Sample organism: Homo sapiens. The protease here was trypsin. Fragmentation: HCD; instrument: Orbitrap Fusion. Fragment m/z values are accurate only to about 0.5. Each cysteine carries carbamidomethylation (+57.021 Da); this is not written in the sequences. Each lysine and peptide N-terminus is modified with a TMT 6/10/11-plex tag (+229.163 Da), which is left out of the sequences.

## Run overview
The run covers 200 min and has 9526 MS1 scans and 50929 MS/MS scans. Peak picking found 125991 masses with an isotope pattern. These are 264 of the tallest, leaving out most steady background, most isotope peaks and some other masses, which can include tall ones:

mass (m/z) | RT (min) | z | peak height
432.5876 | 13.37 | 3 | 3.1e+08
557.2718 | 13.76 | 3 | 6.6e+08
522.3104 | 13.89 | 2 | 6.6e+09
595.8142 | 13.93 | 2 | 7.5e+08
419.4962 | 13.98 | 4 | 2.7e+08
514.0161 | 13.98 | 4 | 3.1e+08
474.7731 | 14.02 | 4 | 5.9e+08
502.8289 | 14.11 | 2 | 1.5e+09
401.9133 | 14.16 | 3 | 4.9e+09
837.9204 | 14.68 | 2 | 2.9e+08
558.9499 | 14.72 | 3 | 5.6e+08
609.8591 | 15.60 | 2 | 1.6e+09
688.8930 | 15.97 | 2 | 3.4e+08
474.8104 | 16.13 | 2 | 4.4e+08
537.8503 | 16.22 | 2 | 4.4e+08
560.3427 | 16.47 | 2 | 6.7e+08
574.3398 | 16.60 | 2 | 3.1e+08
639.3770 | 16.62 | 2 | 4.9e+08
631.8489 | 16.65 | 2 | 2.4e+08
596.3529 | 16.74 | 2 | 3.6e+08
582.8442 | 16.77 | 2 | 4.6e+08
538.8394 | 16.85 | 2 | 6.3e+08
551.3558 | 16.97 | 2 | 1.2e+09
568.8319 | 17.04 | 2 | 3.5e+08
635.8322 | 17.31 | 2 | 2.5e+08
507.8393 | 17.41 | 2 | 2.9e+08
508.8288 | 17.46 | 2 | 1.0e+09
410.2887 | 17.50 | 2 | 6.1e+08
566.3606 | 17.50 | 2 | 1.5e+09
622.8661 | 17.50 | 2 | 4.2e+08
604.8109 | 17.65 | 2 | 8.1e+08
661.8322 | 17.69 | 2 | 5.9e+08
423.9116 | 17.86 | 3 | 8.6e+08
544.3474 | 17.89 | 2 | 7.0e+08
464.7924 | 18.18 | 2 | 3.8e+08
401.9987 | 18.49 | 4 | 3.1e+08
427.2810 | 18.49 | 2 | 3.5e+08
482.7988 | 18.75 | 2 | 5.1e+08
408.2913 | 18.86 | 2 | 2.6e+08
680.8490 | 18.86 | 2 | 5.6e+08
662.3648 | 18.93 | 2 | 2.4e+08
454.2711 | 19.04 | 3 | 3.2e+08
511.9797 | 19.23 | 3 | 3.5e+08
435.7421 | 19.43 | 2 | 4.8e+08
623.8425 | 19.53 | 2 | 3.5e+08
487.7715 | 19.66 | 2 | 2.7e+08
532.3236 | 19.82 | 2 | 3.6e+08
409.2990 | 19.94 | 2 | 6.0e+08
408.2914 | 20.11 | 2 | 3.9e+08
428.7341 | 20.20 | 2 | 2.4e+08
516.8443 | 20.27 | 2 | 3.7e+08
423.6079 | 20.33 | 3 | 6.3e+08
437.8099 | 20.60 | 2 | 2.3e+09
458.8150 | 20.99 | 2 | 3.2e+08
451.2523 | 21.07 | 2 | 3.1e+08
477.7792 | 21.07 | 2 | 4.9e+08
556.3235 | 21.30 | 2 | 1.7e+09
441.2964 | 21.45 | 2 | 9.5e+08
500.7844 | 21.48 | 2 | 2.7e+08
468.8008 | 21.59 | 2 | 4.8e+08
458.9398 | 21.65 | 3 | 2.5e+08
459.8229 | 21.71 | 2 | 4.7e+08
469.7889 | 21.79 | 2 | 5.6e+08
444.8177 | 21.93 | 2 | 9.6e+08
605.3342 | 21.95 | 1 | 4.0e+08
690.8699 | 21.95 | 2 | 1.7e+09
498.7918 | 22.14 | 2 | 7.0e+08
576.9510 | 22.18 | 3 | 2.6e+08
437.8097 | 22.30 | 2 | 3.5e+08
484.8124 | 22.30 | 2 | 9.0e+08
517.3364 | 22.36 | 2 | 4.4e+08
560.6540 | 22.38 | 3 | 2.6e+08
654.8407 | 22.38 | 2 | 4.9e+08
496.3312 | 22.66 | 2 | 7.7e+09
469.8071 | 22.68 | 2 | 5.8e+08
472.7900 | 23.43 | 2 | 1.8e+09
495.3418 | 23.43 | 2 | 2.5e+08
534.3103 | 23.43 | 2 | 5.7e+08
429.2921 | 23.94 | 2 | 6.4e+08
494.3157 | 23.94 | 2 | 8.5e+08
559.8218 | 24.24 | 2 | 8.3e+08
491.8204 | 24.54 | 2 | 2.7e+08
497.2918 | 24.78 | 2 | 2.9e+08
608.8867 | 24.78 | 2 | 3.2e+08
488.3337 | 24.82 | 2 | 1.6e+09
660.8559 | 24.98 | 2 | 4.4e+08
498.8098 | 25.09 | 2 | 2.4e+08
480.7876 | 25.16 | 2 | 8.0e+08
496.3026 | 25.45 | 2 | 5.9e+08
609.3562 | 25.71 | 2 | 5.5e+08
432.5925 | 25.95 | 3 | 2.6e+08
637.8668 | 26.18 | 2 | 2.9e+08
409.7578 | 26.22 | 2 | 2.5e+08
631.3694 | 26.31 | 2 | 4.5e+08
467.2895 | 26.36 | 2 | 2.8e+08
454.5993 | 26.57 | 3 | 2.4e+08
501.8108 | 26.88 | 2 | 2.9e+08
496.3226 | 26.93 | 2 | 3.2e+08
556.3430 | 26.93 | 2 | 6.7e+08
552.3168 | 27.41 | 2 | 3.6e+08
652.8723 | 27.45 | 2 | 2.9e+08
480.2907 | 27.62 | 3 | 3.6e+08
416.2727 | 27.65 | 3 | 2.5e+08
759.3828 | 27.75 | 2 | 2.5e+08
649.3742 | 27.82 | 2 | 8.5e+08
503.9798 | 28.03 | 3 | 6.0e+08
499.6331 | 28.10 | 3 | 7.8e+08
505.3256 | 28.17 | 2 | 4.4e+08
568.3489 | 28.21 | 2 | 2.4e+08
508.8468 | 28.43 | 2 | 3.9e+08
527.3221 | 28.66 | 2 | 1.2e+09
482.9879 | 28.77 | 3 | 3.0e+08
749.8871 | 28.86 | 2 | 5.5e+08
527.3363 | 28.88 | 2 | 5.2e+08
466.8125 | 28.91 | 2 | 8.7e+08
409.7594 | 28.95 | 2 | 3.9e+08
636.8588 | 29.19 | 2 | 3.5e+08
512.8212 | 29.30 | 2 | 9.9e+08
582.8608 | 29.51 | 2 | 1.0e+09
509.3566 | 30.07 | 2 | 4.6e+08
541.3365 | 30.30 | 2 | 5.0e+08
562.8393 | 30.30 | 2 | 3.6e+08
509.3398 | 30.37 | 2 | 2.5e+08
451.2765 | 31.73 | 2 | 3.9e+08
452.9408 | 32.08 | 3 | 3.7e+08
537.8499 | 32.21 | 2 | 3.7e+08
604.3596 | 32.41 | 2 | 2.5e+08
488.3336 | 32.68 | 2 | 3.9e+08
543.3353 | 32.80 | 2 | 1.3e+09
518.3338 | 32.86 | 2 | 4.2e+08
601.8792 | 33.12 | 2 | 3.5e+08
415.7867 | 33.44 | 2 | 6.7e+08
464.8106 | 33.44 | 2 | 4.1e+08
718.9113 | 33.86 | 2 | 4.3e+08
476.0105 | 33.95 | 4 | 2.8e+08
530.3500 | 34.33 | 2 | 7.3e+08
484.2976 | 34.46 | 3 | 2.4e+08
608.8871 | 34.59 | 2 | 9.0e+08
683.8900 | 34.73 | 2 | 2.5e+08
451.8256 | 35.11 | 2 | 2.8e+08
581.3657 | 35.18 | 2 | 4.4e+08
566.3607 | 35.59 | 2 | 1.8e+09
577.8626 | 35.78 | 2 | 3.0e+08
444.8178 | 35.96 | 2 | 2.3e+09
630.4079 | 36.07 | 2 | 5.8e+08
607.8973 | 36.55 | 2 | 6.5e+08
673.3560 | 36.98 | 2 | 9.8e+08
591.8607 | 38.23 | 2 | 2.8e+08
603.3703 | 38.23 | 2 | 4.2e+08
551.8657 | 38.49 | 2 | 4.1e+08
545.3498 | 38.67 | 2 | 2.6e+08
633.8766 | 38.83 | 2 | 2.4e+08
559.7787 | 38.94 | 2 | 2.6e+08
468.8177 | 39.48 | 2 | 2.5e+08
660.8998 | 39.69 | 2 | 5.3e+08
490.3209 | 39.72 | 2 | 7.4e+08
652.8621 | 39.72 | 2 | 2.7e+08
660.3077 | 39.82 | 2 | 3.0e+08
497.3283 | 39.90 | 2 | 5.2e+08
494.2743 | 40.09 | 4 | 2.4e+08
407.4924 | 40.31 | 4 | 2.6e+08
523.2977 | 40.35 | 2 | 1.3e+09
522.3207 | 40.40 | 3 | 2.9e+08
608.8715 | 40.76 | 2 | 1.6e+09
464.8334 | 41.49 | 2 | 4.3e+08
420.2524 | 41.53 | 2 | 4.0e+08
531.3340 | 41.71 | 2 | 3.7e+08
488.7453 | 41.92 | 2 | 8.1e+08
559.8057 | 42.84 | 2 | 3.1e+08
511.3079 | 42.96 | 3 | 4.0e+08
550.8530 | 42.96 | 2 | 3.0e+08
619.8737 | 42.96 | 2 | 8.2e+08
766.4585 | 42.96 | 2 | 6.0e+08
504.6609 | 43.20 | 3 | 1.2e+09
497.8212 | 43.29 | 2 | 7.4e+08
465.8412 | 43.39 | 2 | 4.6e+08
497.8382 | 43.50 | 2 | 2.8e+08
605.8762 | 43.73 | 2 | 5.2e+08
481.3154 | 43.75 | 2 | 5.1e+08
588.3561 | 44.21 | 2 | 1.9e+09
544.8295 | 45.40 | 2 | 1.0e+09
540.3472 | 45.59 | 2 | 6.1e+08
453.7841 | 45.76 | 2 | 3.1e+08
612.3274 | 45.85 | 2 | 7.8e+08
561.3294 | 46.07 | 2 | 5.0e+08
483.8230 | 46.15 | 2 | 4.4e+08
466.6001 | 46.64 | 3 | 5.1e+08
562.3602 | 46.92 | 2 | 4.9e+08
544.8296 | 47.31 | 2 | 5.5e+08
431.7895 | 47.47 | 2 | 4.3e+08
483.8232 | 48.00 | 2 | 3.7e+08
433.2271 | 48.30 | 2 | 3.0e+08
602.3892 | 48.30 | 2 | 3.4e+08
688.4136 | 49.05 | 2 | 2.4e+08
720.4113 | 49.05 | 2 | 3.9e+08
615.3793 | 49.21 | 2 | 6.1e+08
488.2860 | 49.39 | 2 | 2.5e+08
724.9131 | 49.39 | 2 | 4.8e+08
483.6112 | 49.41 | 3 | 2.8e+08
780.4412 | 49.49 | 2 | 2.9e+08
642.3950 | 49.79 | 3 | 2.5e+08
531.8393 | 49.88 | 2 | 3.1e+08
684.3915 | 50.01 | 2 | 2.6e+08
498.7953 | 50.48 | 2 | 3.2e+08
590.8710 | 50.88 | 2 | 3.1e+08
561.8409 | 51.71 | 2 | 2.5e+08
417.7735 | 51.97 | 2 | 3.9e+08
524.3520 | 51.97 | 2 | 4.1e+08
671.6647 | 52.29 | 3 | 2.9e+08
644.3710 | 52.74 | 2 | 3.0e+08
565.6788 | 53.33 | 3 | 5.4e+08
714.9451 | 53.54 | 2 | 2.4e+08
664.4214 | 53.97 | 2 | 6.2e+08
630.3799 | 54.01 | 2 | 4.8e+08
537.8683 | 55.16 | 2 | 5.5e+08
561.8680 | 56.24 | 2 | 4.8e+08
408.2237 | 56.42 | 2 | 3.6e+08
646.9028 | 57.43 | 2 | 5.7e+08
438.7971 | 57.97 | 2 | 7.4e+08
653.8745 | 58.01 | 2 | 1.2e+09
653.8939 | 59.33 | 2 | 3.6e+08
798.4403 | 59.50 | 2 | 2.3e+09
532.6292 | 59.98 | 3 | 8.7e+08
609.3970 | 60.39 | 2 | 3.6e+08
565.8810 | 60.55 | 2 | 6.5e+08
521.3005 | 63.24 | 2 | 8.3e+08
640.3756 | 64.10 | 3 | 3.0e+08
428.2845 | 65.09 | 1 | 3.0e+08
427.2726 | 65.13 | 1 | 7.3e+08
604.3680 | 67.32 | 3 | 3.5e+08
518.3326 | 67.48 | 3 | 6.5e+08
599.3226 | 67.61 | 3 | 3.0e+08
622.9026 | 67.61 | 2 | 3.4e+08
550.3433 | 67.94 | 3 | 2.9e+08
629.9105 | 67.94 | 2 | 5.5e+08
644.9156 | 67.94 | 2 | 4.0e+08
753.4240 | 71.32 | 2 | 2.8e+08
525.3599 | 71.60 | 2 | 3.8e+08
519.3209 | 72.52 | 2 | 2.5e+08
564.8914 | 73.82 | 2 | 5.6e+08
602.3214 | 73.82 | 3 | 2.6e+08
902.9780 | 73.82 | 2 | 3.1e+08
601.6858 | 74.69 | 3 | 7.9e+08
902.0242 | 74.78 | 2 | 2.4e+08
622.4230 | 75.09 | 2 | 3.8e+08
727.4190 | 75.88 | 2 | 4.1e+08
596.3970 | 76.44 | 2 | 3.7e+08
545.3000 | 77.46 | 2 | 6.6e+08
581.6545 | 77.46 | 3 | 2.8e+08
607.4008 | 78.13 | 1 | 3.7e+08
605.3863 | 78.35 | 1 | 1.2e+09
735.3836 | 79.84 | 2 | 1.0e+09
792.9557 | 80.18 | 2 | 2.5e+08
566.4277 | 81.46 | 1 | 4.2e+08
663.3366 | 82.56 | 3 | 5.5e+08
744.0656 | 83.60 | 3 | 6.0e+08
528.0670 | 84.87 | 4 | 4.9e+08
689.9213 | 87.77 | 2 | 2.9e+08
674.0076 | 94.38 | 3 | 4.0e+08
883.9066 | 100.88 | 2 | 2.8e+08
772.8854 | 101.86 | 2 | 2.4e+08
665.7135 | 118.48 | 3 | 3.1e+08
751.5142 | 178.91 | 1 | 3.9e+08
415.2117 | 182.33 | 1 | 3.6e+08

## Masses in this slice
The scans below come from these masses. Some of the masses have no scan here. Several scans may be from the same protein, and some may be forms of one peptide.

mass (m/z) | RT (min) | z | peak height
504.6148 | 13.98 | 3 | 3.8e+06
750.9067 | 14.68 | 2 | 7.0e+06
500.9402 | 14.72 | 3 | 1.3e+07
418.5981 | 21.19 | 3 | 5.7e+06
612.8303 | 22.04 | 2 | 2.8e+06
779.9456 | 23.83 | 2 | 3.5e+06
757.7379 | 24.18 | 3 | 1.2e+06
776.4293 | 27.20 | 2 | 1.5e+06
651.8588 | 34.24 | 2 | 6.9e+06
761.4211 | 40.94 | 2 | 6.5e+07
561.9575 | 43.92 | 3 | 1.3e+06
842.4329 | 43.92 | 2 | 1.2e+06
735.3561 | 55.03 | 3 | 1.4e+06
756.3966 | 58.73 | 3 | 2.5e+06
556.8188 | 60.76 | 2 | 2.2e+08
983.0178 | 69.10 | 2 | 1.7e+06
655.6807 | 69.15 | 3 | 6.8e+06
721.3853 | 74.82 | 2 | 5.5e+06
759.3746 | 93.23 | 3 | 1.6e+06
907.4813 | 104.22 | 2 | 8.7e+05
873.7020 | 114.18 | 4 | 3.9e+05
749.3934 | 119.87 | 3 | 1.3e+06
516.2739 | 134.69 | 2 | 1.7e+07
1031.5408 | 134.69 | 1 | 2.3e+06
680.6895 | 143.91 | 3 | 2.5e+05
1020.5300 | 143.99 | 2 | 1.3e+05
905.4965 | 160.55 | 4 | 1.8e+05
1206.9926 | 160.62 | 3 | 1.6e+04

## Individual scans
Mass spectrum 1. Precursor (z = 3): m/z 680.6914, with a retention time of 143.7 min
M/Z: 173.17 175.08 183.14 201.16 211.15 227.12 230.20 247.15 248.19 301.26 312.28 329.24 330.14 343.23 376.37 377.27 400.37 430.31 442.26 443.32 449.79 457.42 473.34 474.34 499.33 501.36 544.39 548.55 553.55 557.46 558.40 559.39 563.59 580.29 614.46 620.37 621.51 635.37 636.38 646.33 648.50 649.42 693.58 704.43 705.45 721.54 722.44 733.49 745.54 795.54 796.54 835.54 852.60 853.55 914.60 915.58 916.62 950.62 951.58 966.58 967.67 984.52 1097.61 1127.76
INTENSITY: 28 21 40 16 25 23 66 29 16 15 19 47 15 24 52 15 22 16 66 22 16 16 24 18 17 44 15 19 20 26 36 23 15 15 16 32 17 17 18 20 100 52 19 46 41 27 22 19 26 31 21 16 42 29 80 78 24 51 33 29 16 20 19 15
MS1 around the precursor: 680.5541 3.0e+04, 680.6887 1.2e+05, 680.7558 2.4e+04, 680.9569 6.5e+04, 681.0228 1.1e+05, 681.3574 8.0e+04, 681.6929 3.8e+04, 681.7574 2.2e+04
ID: LSAFFGNCPIFDIPGR
Estimated probability: 99%
Source protein: Probable ATP-dependent RNA helicase DHX40 (DHX40, Q8IX18)
Fragment assignments:
- 648.50: b4
- 914.60: y8
- 442.26: y4
- 649.42: b4+i
- 329.24: y3
- 704.43: y6
- 501.36: b3
- 852.60: b6
- 795.54: b5
- 853.55: b6+i
- 966.58: b7
- 557.46: y5
- 473.34: a3
- 343.23: b1
- 443.32: y4+i
- 175.08: y1
- 733.49: b11-H2O(2+)
- 312.28: y3-NH3
- 967.67: b7+i
- 430.31: b2

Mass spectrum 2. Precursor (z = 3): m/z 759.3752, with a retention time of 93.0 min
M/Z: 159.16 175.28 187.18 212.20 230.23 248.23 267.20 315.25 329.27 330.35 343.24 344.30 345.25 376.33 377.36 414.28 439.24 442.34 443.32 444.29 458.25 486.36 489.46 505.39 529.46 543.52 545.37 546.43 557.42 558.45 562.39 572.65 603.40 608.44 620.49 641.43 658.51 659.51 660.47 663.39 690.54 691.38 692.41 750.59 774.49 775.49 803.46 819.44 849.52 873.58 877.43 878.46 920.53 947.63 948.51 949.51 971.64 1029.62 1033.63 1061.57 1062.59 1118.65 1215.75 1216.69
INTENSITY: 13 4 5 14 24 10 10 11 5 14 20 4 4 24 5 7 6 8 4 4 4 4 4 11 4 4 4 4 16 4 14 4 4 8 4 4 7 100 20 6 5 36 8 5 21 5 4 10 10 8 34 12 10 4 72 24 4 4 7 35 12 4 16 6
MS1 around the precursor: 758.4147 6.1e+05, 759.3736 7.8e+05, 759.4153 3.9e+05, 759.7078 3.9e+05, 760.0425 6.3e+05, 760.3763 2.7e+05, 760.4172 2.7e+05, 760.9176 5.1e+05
ID: DCGEWAIPGGMVDPGEK
Estimated probability: 99%
Source protein: ADP-ribose pyrophosphatase, mitochondrial (NUDT9, Q9BW91)
Fragment assignments:
- 659.51: y4
- 948.51: b6
- 691.38: b4
- 1061.57: b7 or y8
- 877.43: b5
- 949.51: b6+i
- 376.33: y1
- 774.49: y5
- 660.47: y4+i
- 1215.75: y10
- 330.35: y4(2+)
- 562.39: y3
- 159.16: W immonium
- 878.46: b5+i
- 505.39: y2
- 920.53: a6
- 608.44: y10(2+) or b9(2+)
- 873.58: y6
- 692.41: b4+i
- 1216.69: y10+i
- 663.39: a4
- 377.36: y1+i
- 775.49: y5+i
- 545.37: y3-NH3
- 641.43: y4-H2O
- 345.25: b1
- 1118.65: y9

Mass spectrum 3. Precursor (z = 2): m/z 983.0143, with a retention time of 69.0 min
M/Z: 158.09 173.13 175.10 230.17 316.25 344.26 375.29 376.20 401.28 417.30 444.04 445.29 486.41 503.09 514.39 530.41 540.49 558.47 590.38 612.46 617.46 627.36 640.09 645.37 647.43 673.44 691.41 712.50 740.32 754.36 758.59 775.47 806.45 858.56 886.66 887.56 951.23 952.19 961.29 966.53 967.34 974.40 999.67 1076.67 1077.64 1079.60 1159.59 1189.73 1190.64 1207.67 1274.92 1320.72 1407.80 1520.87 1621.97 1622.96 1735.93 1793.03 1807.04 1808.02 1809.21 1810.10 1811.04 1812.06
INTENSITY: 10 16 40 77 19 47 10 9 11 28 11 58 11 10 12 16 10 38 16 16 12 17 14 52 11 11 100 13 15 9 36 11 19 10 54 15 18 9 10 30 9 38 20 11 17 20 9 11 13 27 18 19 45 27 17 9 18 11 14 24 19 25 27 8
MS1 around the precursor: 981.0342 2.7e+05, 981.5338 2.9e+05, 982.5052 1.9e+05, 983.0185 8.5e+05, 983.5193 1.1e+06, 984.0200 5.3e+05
ID: NTLSIQLCDTSQSLR
Estimated probability: 99%
Source protein: Golgin subfamily B member 1 (GOLGB1, Q14789)
Fragment assignments:
- 691.41: y6
- 445.29: b2
- 886.66: b6
- 645.37: b4
- 344.26: b1
- 1407.80: y12
- 175.10: y1
- 558.47: b3
- 974.40: p-H2O(2+)
- 758.59: b5
- 966.53: y8
- 417.30: a2
- 1207.67: y10
- 1520.87: y13
- 999.67: b7
- 1079.60: y9
- 806.45: y7
- 1320.72: y11
- 316.25: a1
- 627.36: b4-H2O
- 1621.97: y14
- 530.41: a3
- 590.38: y5
- 887.56: b6+i
- 1190.64: y10-NH3
- 617.46: a4
- 1189.73: y10-H2O
- 486.41: y4-NH3
- 673.44: y6-H2O
- 375.29: y3
- 540.49: b3-H2O or y9(2+)
- 158.09: y1-NH3
- 858.56: a6
- 1159.59: b8
- 967.34: y8+i
- 1622.96: y14+i

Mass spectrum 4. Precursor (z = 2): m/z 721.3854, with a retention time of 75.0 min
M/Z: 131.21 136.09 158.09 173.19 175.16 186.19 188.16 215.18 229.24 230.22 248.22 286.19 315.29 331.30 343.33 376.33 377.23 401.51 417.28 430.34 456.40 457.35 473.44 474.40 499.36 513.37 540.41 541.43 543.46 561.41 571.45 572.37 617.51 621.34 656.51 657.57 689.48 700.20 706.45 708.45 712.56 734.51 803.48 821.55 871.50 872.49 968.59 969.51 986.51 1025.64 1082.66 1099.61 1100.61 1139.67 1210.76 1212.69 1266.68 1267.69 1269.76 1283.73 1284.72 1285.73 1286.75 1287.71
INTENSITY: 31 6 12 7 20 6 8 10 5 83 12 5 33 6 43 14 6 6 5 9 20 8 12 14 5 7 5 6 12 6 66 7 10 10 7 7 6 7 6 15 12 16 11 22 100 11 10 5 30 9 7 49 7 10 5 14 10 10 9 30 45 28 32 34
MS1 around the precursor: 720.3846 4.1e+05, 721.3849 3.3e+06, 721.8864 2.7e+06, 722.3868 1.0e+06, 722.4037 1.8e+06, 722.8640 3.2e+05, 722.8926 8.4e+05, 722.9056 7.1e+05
ID: ILDYSFGGGAGR
Estimated probability: 99%
Source protein: Neurogenic locus notch homolog protein 1 (NOTCH1, P46531)
Fragment assignments:
- 871.50: y9
- 571.45: b3
- 1099.61: y11
- 343.33: b1
- 315.29: a1
- 986.51: y10
- 821.55: b5
- 175.16: y1
- 456.40: b2
- 734.51: b4
- 708.45: y8
- 474.40: y6
- 712.56: p-H2O(2+)
- 543.46: a3
- 158.09: y1-NH3
- 803.48: b5-H2O
- 872.49: y9+i
- 215.18: y2-NH3
- 621.34: y7
- 1139.67: b9
- 968.59: b6
- 1025.64: b7
- 457.35: b2+i
- 1082.66: b8
- 1100.61: y11+i
- 572.37: b3+i
- 706.45: a4
- 136.09: Y immonium
- 541.43: y11-H2O(2+)
- 286.19: y3-NH3
- 1210.76: b10
- 417.28: y5

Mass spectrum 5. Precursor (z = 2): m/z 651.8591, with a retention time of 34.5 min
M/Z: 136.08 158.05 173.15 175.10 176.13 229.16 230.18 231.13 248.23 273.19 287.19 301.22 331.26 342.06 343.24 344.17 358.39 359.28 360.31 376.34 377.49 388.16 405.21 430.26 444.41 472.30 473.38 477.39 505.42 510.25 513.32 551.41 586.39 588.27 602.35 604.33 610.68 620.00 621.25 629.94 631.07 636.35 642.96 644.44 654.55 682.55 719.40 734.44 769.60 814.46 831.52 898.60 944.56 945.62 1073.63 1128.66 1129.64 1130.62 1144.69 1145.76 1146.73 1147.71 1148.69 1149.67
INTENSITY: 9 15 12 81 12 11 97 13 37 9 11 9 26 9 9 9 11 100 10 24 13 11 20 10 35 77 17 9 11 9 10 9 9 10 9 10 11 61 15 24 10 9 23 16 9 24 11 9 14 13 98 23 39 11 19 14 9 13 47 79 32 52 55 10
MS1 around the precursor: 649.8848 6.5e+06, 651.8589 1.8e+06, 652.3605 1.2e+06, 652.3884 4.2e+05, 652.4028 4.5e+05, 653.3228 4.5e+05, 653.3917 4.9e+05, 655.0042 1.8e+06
ID: EIPLSETER
Estimated probability: 99%
Source protein: Golgin subfamily B member 1 (GOLGB1, Q14789)
Fragment assignments:
- 359.28: b1
- 831.52: y7
- 175.10: y1
- 472.30: b2
- 944.56: y8
- 444.41: a2
- 331.26: a1
- 682.55: b4
- 898.60: b6
- 642.96: p-H2O(2+)
- 405.21: y3
- 473.38: b2+i
- 621.25: y5
- 769.60: b5
- 1128.66: b8
- 814.46: y7-NH3
- 287.19: y2-NH3
- 945.62: y8+i
- 360.31: b1+i
- 604.33: y5-NH3
- 1129.64: b8+i
- 551.41: b3-H2O
- 734.44: y6

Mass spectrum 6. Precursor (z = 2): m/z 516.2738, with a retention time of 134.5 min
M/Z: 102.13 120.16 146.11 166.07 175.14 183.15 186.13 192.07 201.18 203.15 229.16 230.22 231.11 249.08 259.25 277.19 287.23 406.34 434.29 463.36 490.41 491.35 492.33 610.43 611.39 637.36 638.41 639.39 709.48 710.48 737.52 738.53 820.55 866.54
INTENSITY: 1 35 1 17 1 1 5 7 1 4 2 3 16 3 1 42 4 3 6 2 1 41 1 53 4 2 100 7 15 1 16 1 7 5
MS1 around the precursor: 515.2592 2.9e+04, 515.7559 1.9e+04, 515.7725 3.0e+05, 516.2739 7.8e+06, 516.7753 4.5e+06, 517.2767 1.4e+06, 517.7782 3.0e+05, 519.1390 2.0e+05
ID: GFGFVEF
Estimated probability: 99%
Source protein: Serine/arginine-rich splicing factor 5 (SRSF5, Q13243)
Fragment assignments:
- 638.41: b4
- 610.43: a4
- 277.19: y2-H2O
- 491.35: b3
- 120.16: F immonium
- 166.07: y1
- 737.52: b5
- 709.48: a5
- 639.39: b4+i
- 434.29: b2
- 866.54: b6
- 287.23: b1
- 406.34: a2
- 463.36: a3
- 492.33: b3+i
- 738.53: b5+i
- 259.25: a1

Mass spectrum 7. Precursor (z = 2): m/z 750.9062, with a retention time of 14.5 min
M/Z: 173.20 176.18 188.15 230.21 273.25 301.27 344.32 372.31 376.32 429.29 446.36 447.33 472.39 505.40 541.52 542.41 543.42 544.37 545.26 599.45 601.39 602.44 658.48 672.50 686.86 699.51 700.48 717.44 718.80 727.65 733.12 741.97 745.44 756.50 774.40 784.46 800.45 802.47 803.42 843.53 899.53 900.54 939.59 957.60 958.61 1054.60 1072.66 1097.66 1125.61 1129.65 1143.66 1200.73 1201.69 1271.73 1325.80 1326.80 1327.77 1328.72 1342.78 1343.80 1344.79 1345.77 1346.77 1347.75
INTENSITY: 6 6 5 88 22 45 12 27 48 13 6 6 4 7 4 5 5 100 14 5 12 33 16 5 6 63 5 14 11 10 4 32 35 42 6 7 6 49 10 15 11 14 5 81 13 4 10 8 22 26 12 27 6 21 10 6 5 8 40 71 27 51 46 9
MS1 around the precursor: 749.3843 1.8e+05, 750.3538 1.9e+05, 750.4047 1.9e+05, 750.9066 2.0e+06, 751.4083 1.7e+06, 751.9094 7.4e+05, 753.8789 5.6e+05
ID: AAGDGGSGPPEK
Estimated probability: 99%
Source protein: E3 ubiquitin-protein ligase BRE1B (RNF40, O75150)
Fragment assignments:
- 544.37: b4
- 957.60: y8
- 699.51: y4
- 802.47: b8
- 376.32: y1
- 301.27: b1
- 756.50: y5
- 745.44: b7
- 602.44: y3
- 741.97: p-H2O(2+)
- 1200.73: y11
- 372.31: b2
- 1129.65: y10
- 273.25: a1
- 1125.61: b11
- 658.48: b6
- 843.53: y6
- 900.54: y7
- 717.44: a7
- 545.26: b4+i
- 958.61: y8+i
- 429.29: b3
- 601.39: b5
- 344.32: a2
- 899.53: b9
- 803.42: b8+i
- 1072.66: y9
- 1097.66: a11
- 505.40: y2
- 784.46: b8-H2O
- 774.40: a8
- 1201.69: y11+i
- 939.59: y8-H2O
- 700.48: y4+i
- 1054.60: y9-H2O

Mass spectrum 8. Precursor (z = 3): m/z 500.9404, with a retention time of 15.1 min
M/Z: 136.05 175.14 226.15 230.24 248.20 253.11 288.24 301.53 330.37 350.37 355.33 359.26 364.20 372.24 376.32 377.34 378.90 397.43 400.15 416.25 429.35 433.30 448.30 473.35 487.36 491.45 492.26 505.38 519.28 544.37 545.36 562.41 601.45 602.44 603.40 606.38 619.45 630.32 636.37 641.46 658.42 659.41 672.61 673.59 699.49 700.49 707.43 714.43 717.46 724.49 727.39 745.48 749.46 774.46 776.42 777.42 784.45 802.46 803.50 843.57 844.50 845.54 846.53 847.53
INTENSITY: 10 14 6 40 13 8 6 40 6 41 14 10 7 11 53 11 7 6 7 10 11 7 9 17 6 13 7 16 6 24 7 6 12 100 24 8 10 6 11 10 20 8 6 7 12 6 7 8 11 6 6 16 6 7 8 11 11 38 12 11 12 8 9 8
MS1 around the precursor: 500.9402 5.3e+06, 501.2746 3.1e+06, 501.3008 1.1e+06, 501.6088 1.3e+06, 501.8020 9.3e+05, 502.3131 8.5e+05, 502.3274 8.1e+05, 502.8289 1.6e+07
The same neutral mass as scan 7, at another charge. Recurring here: scan 7's b6, b7, b8, y1, y2, y3, y4 and y6.
ID: AAGDGGSGPPEK
Estimated probability: 99%
Source protein: E3 ubiquitin-protein ligase BRE1B (RNF40, O75150)
Fragment assignments:
- 602.44: y3
- 376.32: y1
- 350.37: y4(2+)
- 802.46: b8
- 544.37: b4
- 603.40: y3+i
- 658.42: b6
- 745.48: b7
- 505.38: y2
- 803.50: b8+i
- 699.49: y4
- 377.34: y1+i
- 372.24: b2
- 429.35: b3
- 784.45: b8-H2O
- 843.57: y6
- 659.41: b6+i
- 545.36: b4+i
- 378.90: y5(2+)
- 700.49: y4+i
- 487.36: y2-H2O
- 727.39: b7-H2O

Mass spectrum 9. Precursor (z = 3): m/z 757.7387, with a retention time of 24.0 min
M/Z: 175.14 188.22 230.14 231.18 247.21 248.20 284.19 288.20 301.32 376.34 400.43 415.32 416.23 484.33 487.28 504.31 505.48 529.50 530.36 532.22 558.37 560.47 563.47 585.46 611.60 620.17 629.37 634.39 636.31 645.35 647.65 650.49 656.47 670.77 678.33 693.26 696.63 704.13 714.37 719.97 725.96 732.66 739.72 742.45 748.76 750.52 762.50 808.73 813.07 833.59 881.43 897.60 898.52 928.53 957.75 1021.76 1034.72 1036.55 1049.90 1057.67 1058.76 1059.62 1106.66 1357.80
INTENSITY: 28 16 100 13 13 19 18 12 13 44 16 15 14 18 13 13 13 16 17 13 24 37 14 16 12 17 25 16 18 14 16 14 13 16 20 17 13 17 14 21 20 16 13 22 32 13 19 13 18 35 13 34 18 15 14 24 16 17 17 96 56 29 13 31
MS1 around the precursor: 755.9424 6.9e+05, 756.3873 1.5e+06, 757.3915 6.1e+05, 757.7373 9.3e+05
ID: GEAAAERPGEAAVAS(fo)SPSK
Estimated probability: 85%
Alternatives: GEAAAERPGEAAVASS(fo)PSK, probability 5%
The fragments leave the site open.
Source protein: Myristoylated alanine-rich C-kinase substrate (MARCKS, P29966)
Fragment assignments under the best match:
- 1057.67: y9-NH3
- 1058.76: y9-NH3+i
- 376.34: y1
- 560.47: y3
- 833.59: y6
- 897.60: b7-NH3
- 1357.80: y12
- 629.37: b5
- 558.37: b4
- 719.97: b13(2+)
- 762.50: y5
- 898.52: b7-NH3+i
- 813.07: b15(2+) or y14-H2O(2+)
- 530.36: a4
- 928.53: y17(2+)
- 487.28: b3

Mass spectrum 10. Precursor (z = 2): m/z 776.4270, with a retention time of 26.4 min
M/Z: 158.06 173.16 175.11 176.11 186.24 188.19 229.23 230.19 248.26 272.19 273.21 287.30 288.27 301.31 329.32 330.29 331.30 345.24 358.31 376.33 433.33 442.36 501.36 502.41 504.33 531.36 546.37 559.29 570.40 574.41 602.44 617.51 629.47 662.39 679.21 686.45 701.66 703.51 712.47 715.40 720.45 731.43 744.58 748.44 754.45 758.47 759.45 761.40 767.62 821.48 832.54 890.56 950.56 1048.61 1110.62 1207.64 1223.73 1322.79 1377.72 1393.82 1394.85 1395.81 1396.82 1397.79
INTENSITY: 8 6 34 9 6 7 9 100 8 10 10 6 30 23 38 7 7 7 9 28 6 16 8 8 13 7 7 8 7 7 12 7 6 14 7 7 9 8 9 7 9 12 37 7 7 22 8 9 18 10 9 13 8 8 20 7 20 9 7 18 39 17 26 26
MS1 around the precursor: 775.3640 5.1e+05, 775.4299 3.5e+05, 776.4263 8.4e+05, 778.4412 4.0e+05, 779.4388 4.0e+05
ID: VICETSEQK
Estimated probability: 99%
Source protein: Elongation factor Ts, mitochondrial (TSFM, P43897)
Fragment assignments:
- 329.32: b1
- 376.33: y1
- 301.31: a1
- 1223.73: y8
- 1110.62: y7
- 767.62: p-H2O(2+)
- 442.36: b2
- 504.33: y2
- 731.43: b4
- 602.44: b3
- 821.48: y5
- 358.31: y1-H2O
- 720.45: y4
- 832.54: b5
- 950.56: y6
- 1048.61: b7
- 574.41: a3

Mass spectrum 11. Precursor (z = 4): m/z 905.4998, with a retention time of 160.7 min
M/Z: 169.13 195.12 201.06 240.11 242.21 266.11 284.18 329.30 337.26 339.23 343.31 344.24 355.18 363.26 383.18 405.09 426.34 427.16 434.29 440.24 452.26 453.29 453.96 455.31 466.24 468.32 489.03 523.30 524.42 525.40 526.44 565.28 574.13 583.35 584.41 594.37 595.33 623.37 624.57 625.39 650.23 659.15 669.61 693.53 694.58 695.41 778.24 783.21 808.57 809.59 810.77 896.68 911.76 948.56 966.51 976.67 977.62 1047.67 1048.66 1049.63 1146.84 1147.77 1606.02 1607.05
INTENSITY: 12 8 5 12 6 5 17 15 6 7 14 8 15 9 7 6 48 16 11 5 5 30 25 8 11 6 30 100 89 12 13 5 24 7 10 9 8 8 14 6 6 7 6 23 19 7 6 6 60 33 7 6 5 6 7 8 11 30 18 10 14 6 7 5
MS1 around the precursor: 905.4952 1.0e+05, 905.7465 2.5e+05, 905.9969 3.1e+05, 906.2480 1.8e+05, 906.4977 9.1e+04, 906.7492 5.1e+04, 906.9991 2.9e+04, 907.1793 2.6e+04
ID: LPPGVDPAAVTSALSPEGVLSIQAAPASAQAPPPAAA
Estimated probability: 90%
Source protein: Heat shock protein beta-6 (HSPB6, O14558)
Fragment assignments:
- 523.30: y6
- 808.57: b6
- 426.34: y5
- 809.59: b6+i
- 1047.67: b9
- 489.03: b8(2+)
- 574.13: b10(2+)
- 693.53: b5
- 1048.66: y12
- 427.16: y5+i
- 329.30: y4
- 1146.84: b10
- 624.57: b11(2+)
- 343.31: b1
- 1049.63: y12+i
- 594.37: y7
- 976.67: b8
- 1606.02: b15
- 948.56: a8
- 1147.77: b10+i
- 1607.05: b15+i

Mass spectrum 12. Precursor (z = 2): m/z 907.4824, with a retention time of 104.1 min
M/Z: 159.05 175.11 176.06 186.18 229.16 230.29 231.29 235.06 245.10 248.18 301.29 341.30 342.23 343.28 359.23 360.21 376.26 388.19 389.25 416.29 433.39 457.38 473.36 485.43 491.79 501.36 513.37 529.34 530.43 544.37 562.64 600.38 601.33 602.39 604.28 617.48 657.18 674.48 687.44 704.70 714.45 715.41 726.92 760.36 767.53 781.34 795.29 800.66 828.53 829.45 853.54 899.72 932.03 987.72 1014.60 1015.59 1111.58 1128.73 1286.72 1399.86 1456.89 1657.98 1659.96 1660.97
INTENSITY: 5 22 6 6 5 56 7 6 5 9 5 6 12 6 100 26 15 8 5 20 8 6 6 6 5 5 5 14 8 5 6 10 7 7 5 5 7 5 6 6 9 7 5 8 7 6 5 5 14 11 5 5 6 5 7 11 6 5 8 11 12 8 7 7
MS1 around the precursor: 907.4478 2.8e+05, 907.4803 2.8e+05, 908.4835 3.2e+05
ID: WIANNWINVDPSR
Estimated probability: 99%
Source protein: Transmembrane prolyl 4-hydroxylase (P4HTM, Q9NXG6)
Fragment assignments:
- 359.23: y3
- 360.21: y3+i
- 175.11: y1
- 416.29: b1
- 529.34: b2
- 828.53: b5
- 342.23: y3-NH3
- 600.38: b3
- 714.45: b4
- 388.19: a1
- 1014.60: b6
- 341.30: y3-H2O
- 687.44: y6
- 245.10: y2-NH3
- 501.36: a2
- 159.05: W immonium

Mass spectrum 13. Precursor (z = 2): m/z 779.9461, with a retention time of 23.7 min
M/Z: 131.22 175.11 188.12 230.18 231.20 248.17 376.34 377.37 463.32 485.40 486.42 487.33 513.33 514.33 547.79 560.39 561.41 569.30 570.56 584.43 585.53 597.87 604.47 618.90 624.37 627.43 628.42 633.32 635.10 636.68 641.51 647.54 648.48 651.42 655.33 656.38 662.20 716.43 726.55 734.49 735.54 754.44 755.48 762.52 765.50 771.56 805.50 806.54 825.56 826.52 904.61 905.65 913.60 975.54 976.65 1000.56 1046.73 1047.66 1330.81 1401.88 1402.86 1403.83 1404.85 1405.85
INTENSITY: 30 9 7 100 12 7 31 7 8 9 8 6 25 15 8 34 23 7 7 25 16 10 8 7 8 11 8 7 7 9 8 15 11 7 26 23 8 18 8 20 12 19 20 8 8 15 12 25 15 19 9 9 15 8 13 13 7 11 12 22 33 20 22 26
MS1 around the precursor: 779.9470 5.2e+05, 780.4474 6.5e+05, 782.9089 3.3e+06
ID: PGEAAVASSPSK
Estimated probability: 99%
Source protein: Myristoylated alanine-rich C-kinase substrate (MARCKS, P29966)
Fragment assignments:
- 560.39: y3
- 376.34: y1
- 655.33: b5
- 513.33: b3
- 584.43: b4
- 734.49: y5
- 754.44: b6
- 716.43: y5-H2O
- 647.54: y4
- 825.56: b7
- 735.54: y5+i
- 805.50: y6
- 627.43: a5
- 904.61: y7
- 485.40: a3
- 463.32: y2
- 726.55: a6
- 975.54: y8
- 1046.73: y9
- 377.37: y1+i

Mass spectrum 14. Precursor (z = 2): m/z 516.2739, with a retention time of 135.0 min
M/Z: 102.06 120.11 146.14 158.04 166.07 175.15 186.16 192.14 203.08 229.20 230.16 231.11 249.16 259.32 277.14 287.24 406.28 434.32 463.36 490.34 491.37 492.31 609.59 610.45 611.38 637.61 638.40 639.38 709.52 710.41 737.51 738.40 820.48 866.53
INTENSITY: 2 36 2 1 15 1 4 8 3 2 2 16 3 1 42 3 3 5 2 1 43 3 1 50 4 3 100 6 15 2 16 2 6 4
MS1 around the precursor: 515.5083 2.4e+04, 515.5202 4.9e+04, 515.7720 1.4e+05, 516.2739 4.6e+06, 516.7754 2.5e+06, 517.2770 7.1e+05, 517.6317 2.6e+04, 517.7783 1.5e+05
The same precursor as scan 6. Recurring here: scan 6's b1, b2, b3, b4, b5, b6 and y1.
ID: GFGFVEF
Estimated probability: 99%
Source protein: Serine/arginine-rich splicing factor 5 (SRSF5, Q13243)
Fragment assignments:
- 638.40: b4
- 610.45: a4
- 491.37: b3
- 277.14: y2-H2O
- 120.11: F immonium
- 737.51: b5
- 166.07: y1
- 709.52: a5
- 639.38: b4+i
- 434.32: b2
- 866.53: b6
- 492.31: b3+i
- 406.28: a2
- 287.24: b1
- 463.36: a3
- 738.40: b5+i
- 259.32: a1

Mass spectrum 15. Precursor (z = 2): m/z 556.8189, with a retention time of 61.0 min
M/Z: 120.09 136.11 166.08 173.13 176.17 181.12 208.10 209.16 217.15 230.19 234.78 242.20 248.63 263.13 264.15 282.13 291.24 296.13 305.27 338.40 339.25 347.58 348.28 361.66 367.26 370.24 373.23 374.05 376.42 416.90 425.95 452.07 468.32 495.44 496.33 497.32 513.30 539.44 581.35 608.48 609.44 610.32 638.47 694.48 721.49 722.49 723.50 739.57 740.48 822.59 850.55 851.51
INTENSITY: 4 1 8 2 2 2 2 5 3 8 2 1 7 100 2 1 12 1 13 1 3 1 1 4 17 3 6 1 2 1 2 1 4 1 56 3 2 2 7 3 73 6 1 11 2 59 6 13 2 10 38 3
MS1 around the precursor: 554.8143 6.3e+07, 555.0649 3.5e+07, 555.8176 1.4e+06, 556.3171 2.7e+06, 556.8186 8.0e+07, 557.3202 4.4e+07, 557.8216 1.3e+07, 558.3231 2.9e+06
ID: HELLQPF
Estimated probability: 99%
Source protein: Proliferation-associated protein 2G4 (PA2G4, Q9UQ80)
Fragment assignments:
- 263.13: y2
- 609.44: b3
- 722.49: b4
- 496.33: b2
- 850.55: b5
- 367.26: b1
- 694.48: a4
- 822.59: a5
- 166.08: y1
- 581.35: a3
- 373.23: y3-H2O
- 610.32: b3+i
- 723.50: b4+i
- 468.32: a2
- 120.09: F immonium
- 851.51: b5+i
- 497.32: b2+i
- 339.25: a1
- 374.05: y3-H2O+i

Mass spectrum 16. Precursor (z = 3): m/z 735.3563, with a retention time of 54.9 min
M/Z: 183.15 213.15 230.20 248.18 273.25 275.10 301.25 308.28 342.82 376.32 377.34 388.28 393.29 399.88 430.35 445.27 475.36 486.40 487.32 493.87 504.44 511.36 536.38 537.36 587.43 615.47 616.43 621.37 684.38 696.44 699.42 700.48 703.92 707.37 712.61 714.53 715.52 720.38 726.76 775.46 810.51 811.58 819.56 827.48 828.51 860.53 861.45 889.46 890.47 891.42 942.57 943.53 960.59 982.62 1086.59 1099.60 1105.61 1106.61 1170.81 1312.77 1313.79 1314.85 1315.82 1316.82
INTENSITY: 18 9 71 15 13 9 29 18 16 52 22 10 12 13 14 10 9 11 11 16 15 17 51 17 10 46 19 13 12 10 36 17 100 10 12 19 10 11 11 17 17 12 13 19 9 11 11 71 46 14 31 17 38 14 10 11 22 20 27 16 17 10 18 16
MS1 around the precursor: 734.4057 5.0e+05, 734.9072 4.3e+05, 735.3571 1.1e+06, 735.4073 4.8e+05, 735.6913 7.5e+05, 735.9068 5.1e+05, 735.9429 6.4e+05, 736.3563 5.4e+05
ID: AEGQCNPLYDQYCK
Estimated probability: 99%
Source protein: Neurogenic locus notch homolog protein 1 (NOTCH1, P46531)
Fragment assignments:
- 889.46: b6
- 376.32: y1
- 536.38: y2
- 615.47: b4
- 890.47: b6+i
- 699.42: y3
- 942.57: y5
- 301.25: b1
- 1105.61: y6
- 616.43: b4+i
- 827.48: y4
- 1315.82: y8
- 943.53: y5+i
- 700.48: y3+i
- 775.46: b5
- 537.36: y2+i
- 810.51: y4-NH3
- 1316.82: y8+i
- 493.87: b7(2+)
- 430.35: b2
- 273.25: a1
- 487.32: b3
- 1099.60: b8
- 587.43: a4
- 828.51: y4+i

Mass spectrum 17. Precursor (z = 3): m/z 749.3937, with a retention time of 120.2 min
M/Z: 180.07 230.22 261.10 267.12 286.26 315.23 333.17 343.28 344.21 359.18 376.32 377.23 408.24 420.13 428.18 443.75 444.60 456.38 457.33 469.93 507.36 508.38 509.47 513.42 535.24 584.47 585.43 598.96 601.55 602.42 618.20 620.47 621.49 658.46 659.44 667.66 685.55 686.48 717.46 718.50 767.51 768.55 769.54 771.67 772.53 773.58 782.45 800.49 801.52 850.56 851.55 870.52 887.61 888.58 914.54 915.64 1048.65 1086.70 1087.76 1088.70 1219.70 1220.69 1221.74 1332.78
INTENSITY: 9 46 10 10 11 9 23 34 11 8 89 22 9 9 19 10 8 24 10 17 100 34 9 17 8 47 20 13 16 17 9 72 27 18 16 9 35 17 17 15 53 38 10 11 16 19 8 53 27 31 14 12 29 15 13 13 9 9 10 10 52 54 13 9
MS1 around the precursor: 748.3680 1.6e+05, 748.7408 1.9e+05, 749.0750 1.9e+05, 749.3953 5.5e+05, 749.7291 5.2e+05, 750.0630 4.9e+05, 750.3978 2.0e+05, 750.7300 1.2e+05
ID: IIGATDSCGDLM(ox)FLMK
Estimated probability: 99%
Source protein: Chromobox protein homolog 5 (CBX5, P45973)
Fragment assignments:
- 507.36: y2
- 376.32: y1
- 620.47: y3
- 800.49: b6
- 767.51: y4
- 1219.70: b10
- 584.47: b4
- 685.55: b5
- 343.28: b1
- 508.38: y2+i
- 887.61: b7
- 801.52: b6+i
- 621.49: y3+i
- 456.38: b2
- 377.23: y1+i
- 585.43: b4+i
- 513.42: b3
- 602.42: y3-H2O
- 686.48: b5+i
- 772.53: a6 or y11-H2O(2+)
- 601.55: b10-H2O(2+)
- 888.58: b7+i
- 914.54: y5
- 457.33: b2+i
- 315.23: a1
- 1332.78: b11
- 782.45: b6-H2O

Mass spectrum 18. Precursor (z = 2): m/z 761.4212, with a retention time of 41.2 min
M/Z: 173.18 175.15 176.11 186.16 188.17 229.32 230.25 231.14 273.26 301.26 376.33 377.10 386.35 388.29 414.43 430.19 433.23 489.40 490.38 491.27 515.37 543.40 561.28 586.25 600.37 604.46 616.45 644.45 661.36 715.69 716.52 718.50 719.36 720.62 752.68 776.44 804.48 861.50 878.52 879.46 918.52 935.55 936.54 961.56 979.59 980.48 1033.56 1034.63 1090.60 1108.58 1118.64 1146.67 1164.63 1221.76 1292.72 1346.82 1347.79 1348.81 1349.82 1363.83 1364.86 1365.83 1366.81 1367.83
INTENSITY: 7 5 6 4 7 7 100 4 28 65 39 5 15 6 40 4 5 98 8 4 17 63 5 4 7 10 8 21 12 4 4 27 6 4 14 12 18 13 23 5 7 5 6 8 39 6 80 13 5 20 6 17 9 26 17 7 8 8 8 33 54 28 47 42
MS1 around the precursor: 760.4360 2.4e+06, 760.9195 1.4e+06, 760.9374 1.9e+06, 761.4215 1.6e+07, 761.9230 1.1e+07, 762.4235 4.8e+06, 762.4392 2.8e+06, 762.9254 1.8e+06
ID: ALETCGGDLK
Estimated probability: 99%
Source protein: Elongation factor Ts, mitochondrial (TSFM, P43897)
Fragment assignments:
- 489.40: y2
- 1033.56: b8
- 301.26: b1
- 543.40: b3
- 414.43: b2
- 376.33: y1
- 979.59: y7
- 273.26: a1
- 718.50: y5
- 1221.76: y9
- 878.52: y6
- 644.45: b4
- 1108.58: y8
- 804.48: b5
- 515.37: a3
- 1146.67: b9
- 386.35: a2
- 752.68: p-H2O(2+)
- 1034.63: b8+i
- 861.50: b6
- 776.44: a5
- 661.36: y4
- 604.46: y3
- 490.38: y2+i
- 961.56: y7-H2O
- 616.45: a4
- 918.52: b7
- 719.36: y5+i
- 1118.64: a9
- 980.48: y7+i
- 879.46: y6+i
- 1090.60: y8-H2O

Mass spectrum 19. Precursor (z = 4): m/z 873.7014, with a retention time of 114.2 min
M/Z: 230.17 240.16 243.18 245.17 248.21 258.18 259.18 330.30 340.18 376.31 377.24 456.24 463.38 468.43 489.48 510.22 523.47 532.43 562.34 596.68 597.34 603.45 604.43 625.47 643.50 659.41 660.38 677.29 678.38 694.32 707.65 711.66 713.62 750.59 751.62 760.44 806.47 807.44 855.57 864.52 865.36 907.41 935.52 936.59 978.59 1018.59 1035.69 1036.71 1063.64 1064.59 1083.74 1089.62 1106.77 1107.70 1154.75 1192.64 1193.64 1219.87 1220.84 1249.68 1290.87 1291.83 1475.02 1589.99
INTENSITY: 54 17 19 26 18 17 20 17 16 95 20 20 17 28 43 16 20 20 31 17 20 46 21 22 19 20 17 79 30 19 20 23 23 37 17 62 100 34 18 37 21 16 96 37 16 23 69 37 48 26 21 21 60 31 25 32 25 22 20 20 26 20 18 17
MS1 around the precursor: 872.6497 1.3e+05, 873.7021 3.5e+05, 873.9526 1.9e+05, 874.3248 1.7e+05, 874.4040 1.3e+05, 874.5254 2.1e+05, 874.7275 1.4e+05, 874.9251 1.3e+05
ID: TSGSDEEQEGAGAINQNVALAIAGNNFNLK selected as M+1
Estimated probability: 95%
Source protein: Dedicator of cytokinesis protein 8 (DOCK8, Q8NF50)
Fragment assignments:
- 806.47: b6
- 935.52: b7
- 376.31: y1
- 677.29: b5
- 1035.69: y7
- 1106.77: y8
- 1063.64: b8
- 603.45: y3
- 489.48: y2
- 1036.71: y7+i
- 864.52: y5
- 750.59: y4
- 936.59: b7+i
- 807.44: b6+i
- 1192.64: b9
- 1107.70: y8+i
- 562.34: b4
- 678.38: b5+i
- 468.43: b7(2+)
- 1064.59: b8+i
- 1290.87: y10
- 1193.64: b9+i
- 1018.59: y7-NH3
- 625.47: b10(2+)
- 1219.87: y9 or b23-H2O(2+)
- 865.36: y5+i
- 1089.62: y8-NH3
- 604.43: y3+i
- 659.41: b5-H2O
- 532.43: b8(2+)
- 1291.83: y10+i
- 377.24: y1+i
- 1249.68: b10
- 1475.02: y12
- 751.62: y4+i
- 978.59: y6

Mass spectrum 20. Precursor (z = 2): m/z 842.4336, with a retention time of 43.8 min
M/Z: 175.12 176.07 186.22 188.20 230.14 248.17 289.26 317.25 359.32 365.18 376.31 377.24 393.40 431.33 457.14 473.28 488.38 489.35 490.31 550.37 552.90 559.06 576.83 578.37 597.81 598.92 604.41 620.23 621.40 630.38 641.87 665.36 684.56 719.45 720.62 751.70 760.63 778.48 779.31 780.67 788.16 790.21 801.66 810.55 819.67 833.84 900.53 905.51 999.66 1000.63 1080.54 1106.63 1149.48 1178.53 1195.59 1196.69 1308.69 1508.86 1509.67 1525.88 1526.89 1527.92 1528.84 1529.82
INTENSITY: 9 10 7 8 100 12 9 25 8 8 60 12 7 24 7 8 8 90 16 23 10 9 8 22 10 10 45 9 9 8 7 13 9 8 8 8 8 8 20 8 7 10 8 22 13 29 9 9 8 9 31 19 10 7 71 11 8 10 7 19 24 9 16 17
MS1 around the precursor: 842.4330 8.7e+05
ID: SNFSNS(fo)ADDIK
Estimated probability: 90%
Source protein: Chromobox protein homolog 5 (CBX5, P45973)
Fragment assignments:
- 489.35: y2
- 1195.59: b9
- 376.31: y1
- 604.41: y3
- 1080.54: b8
- 317.25: b1
- 431.33: b2
- 550.37: a3
- 578.37: b3
- 779.31: b5
- 1106.63: y8
- 490.31: y2+i
- 665.36: b4
- 377.24: y1+i
- 1196.69: b9+i
- 289.26: a1
- 905.51: y6
- 684.56: y10(2+)
- 359.32: y1-NH3
- 719.45: y4
- 1308.69: b10
- 1178.53: b9-NH3

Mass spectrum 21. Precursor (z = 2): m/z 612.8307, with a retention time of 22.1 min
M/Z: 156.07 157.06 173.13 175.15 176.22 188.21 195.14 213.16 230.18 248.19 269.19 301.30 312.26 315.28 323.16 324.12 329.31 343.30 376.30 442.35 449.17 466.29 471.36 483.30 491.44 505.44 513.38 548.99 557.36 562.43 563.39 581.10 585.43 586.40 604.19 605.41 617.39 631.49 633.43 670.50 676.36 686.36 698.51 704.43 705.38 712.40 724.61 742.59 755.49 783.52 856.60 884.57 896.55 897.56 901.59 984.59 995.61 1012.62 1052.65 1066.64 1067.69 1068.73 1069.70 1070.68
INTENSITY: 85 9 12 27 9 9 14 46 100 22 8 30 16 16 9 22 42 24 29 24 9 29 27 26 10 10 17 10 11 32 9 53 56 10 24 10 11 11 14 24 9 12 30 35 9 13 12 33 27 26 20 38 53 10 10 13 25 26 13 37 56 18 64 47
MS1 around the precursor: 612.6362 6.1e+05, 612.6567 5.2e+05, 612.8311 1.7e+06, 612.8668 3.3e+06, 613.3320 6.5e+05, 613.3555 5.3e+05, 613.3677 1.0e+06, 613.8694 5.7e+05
ID: IQNIGEQGH
Estimated probability: 99%
Source protein: Pyridoxal-dependent decarboxylase domain-containing protein 1 (PDXDC1, Q6P996) (or a close relative)
Fragment assignments:
- 156.07: y1
- 1069.70: b8
- 585.43: b3
- 1070.68: b8+i
- 213.16: y2
- 884.57: b6
- 698.51: b4
- 471.36: b2
- 755.49: b5
- 1012.62: b7
- 995.61: b7-NH3
- 670.50: a4
- 343.30: b1
- 856.60: a6
- 315.28: a1
- 195.14: y2-H2O
- 1052.65: b8-NH3
- 984.59: a7
- 557.36: a3
- 586.40: b3+i
- 323.16: y3-H2O

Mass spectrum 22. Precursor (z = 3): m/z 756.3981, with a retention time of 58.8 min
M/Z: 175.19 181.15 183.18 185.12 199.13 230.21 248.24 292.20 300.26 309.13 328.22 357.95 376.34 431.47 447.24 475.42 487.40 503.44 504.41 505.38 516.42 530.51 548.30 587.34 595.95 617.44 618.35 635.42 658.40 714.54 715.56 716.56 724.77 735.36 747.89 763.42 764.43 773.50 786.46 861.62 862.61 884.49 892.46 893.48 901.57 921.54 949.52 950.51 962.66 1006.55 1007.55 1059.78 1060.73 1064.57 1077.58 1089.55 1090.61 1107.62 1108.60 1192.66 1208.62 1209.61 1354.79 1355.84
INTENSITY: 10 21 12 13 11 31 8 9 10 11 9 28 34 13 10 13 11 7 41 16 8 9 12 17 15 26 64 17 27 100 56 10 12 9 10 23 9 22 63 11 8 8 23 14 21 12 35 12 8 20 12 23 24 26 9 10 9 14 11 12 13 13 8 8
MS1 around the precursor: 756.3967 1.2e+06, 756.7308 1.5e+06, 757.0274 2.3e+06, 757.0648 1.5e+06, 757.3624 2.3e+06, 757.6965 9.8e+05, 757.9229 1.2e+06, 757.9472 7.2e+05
ID: GCTSQEGGTTPTFPIQK
Estimated probability: 99%
Source protein: Probable ATP-dependent RNA helicase DHX40 (DHX40, Q8IX18)
Fragment assignments:
- 714.54: y4
- 715.56: y4+i
- 504.41: y2
- 949.52: b7
- 376.34: y1
- 357.95: y4(2+)
- 617.44: y3
- 763.42: b5
- 892.46: b6
- 1059.78: y7
- 1006.55: b8
- 635.42: b4
- 505.38: y2+i
- 595.95: b10-H2O(2+)
- 1107.62: b9
- 893.48: b6+i
- 431.47: y5(2+)
- 1208.62: b10
- 548.30: b3
- 1007.55: b8+i
- 921.54: a7
- 950.51: b7+i
- 861.62: y5
- 487.40: y2-NH3
- 1108.60: b9+i
- 447.24: b2
- 1089.55: b9-H2O
- 764.43: b5+i
- 530.51: y7(2+)
- 962.66: y6

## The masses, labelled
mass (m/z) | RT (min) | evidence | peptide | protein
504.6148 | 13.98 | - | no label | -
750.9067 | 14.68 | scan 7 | AAGDGGSGPPEK | RNF40
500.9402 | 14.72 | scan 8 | AAGDGGSGPPEK | RNF40
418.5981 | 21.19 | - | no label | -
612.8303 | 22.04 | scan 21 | IQNIGEQGH | PDXDC1 (or a close relative)
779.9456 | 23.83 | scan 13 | PGEAAVASSPSK | MARCKS
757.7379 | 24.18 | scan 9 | GEAAAERPGEAAVAS(fo)SPSK (site uncertain) | MARCKS
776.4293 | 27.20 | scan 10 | VICETSEQK | TSFM
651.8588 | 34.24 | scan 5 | EIPLSETER | GOLGB1
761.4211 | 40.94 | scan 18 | ALETCGGDLK | TSFM
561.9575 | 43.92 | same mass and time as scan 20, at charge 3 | SNFSNS(fo)ADDIK | CBX5
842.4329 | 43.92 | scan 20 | SNFSNS(fo)ADDIK | CBX5
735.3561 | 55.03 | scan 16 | AEGQCNPLYDQYCK | NOTCH1
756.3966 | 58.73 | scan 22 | GCTSQEGGTTPTFPIQK | DHX40
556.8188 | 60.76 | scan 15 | HELLQPF | PA2G4
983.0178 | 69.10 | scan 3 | NTLSIQLCDTSQSLR | GOLGB1
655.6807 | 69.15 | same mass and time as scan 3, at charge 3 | NTLSIQLCDTSQSLR | GOLGB1
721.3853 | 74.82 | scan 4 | ILDYSFGGGAGR | NOTCH1
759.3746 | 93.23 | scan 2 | DCGEWAIPGGMVDPGEK | NUDT9
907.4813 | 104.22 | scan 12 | WIANNWINVDPSR | P4HTM
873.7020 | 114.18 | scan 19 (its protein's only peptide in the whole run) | TSGSDEEQEGAGAINQNVALAIAGNNFNLK selected as M+1 | DOCK8 (rests on one peptide)
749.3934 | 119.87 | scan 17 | IIGATDSCGDLM(ox)FLMK | CBX5
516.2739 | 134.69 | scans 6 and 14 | GFGFVEF | SRSF5
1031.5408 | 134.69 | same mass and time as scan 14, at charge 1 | GFGFVEF | SRSF5
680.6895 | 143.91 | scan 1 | LSAFFGNCPIFDIPGR | DHX40
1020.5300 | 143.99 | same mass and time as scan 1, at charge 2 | LSAFFGNCPIFDIPGR | DHX40
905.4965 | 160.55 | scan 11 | LPPGVDPAAVTSALSPEGVLSIQAAPASAQAPPPAAA | HSPB6
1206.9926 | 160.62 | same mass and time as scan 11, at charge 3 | LPPGVDPAAVTSALSPEGVLSIQAAPASAQAPPPAAA | HSPB6

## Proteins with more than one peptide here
- Scans 1 and 22: 2 peptides of Probable ATP-dependent RNA helicase DHX40 (DHX40, Q8IX18). These scans cover residues 41-57 and 218-233 of its 779 residues.
- Scans 3 and 5: 2 peptides of Golgin subfamily B member 1 (GOLGB1, Q14789). These scans cover residues 1026-1034 and 3063-3077 of its 3259 residues.
- Scans 4 and 16: 2 peptides of Neurogenic locus notch homolog protein 1 (NOTCH1, P46531). These scans cover residues 1427-1438 and 1524-1537 of its 2555 residues.
- Scans 9 and 13: 2 peptides of Myristoylated alanine-rich C-kinase substrate (MARCKS, P29966). These scans cover residues 12-30 of its 332 residues.
- Scans 10 and 18: 2 peptides of Elongation factor Ts, mitochondrial (TSFM, P43897). These scans cover residues 67-76 and 238-246 of its 325 residues.
- Scans 17 and 20: 2 peptides of Chromobox protein homolog 5 (CBX5, P45973). These scans cover residues 92-102 and 126-141 of its 191 residues.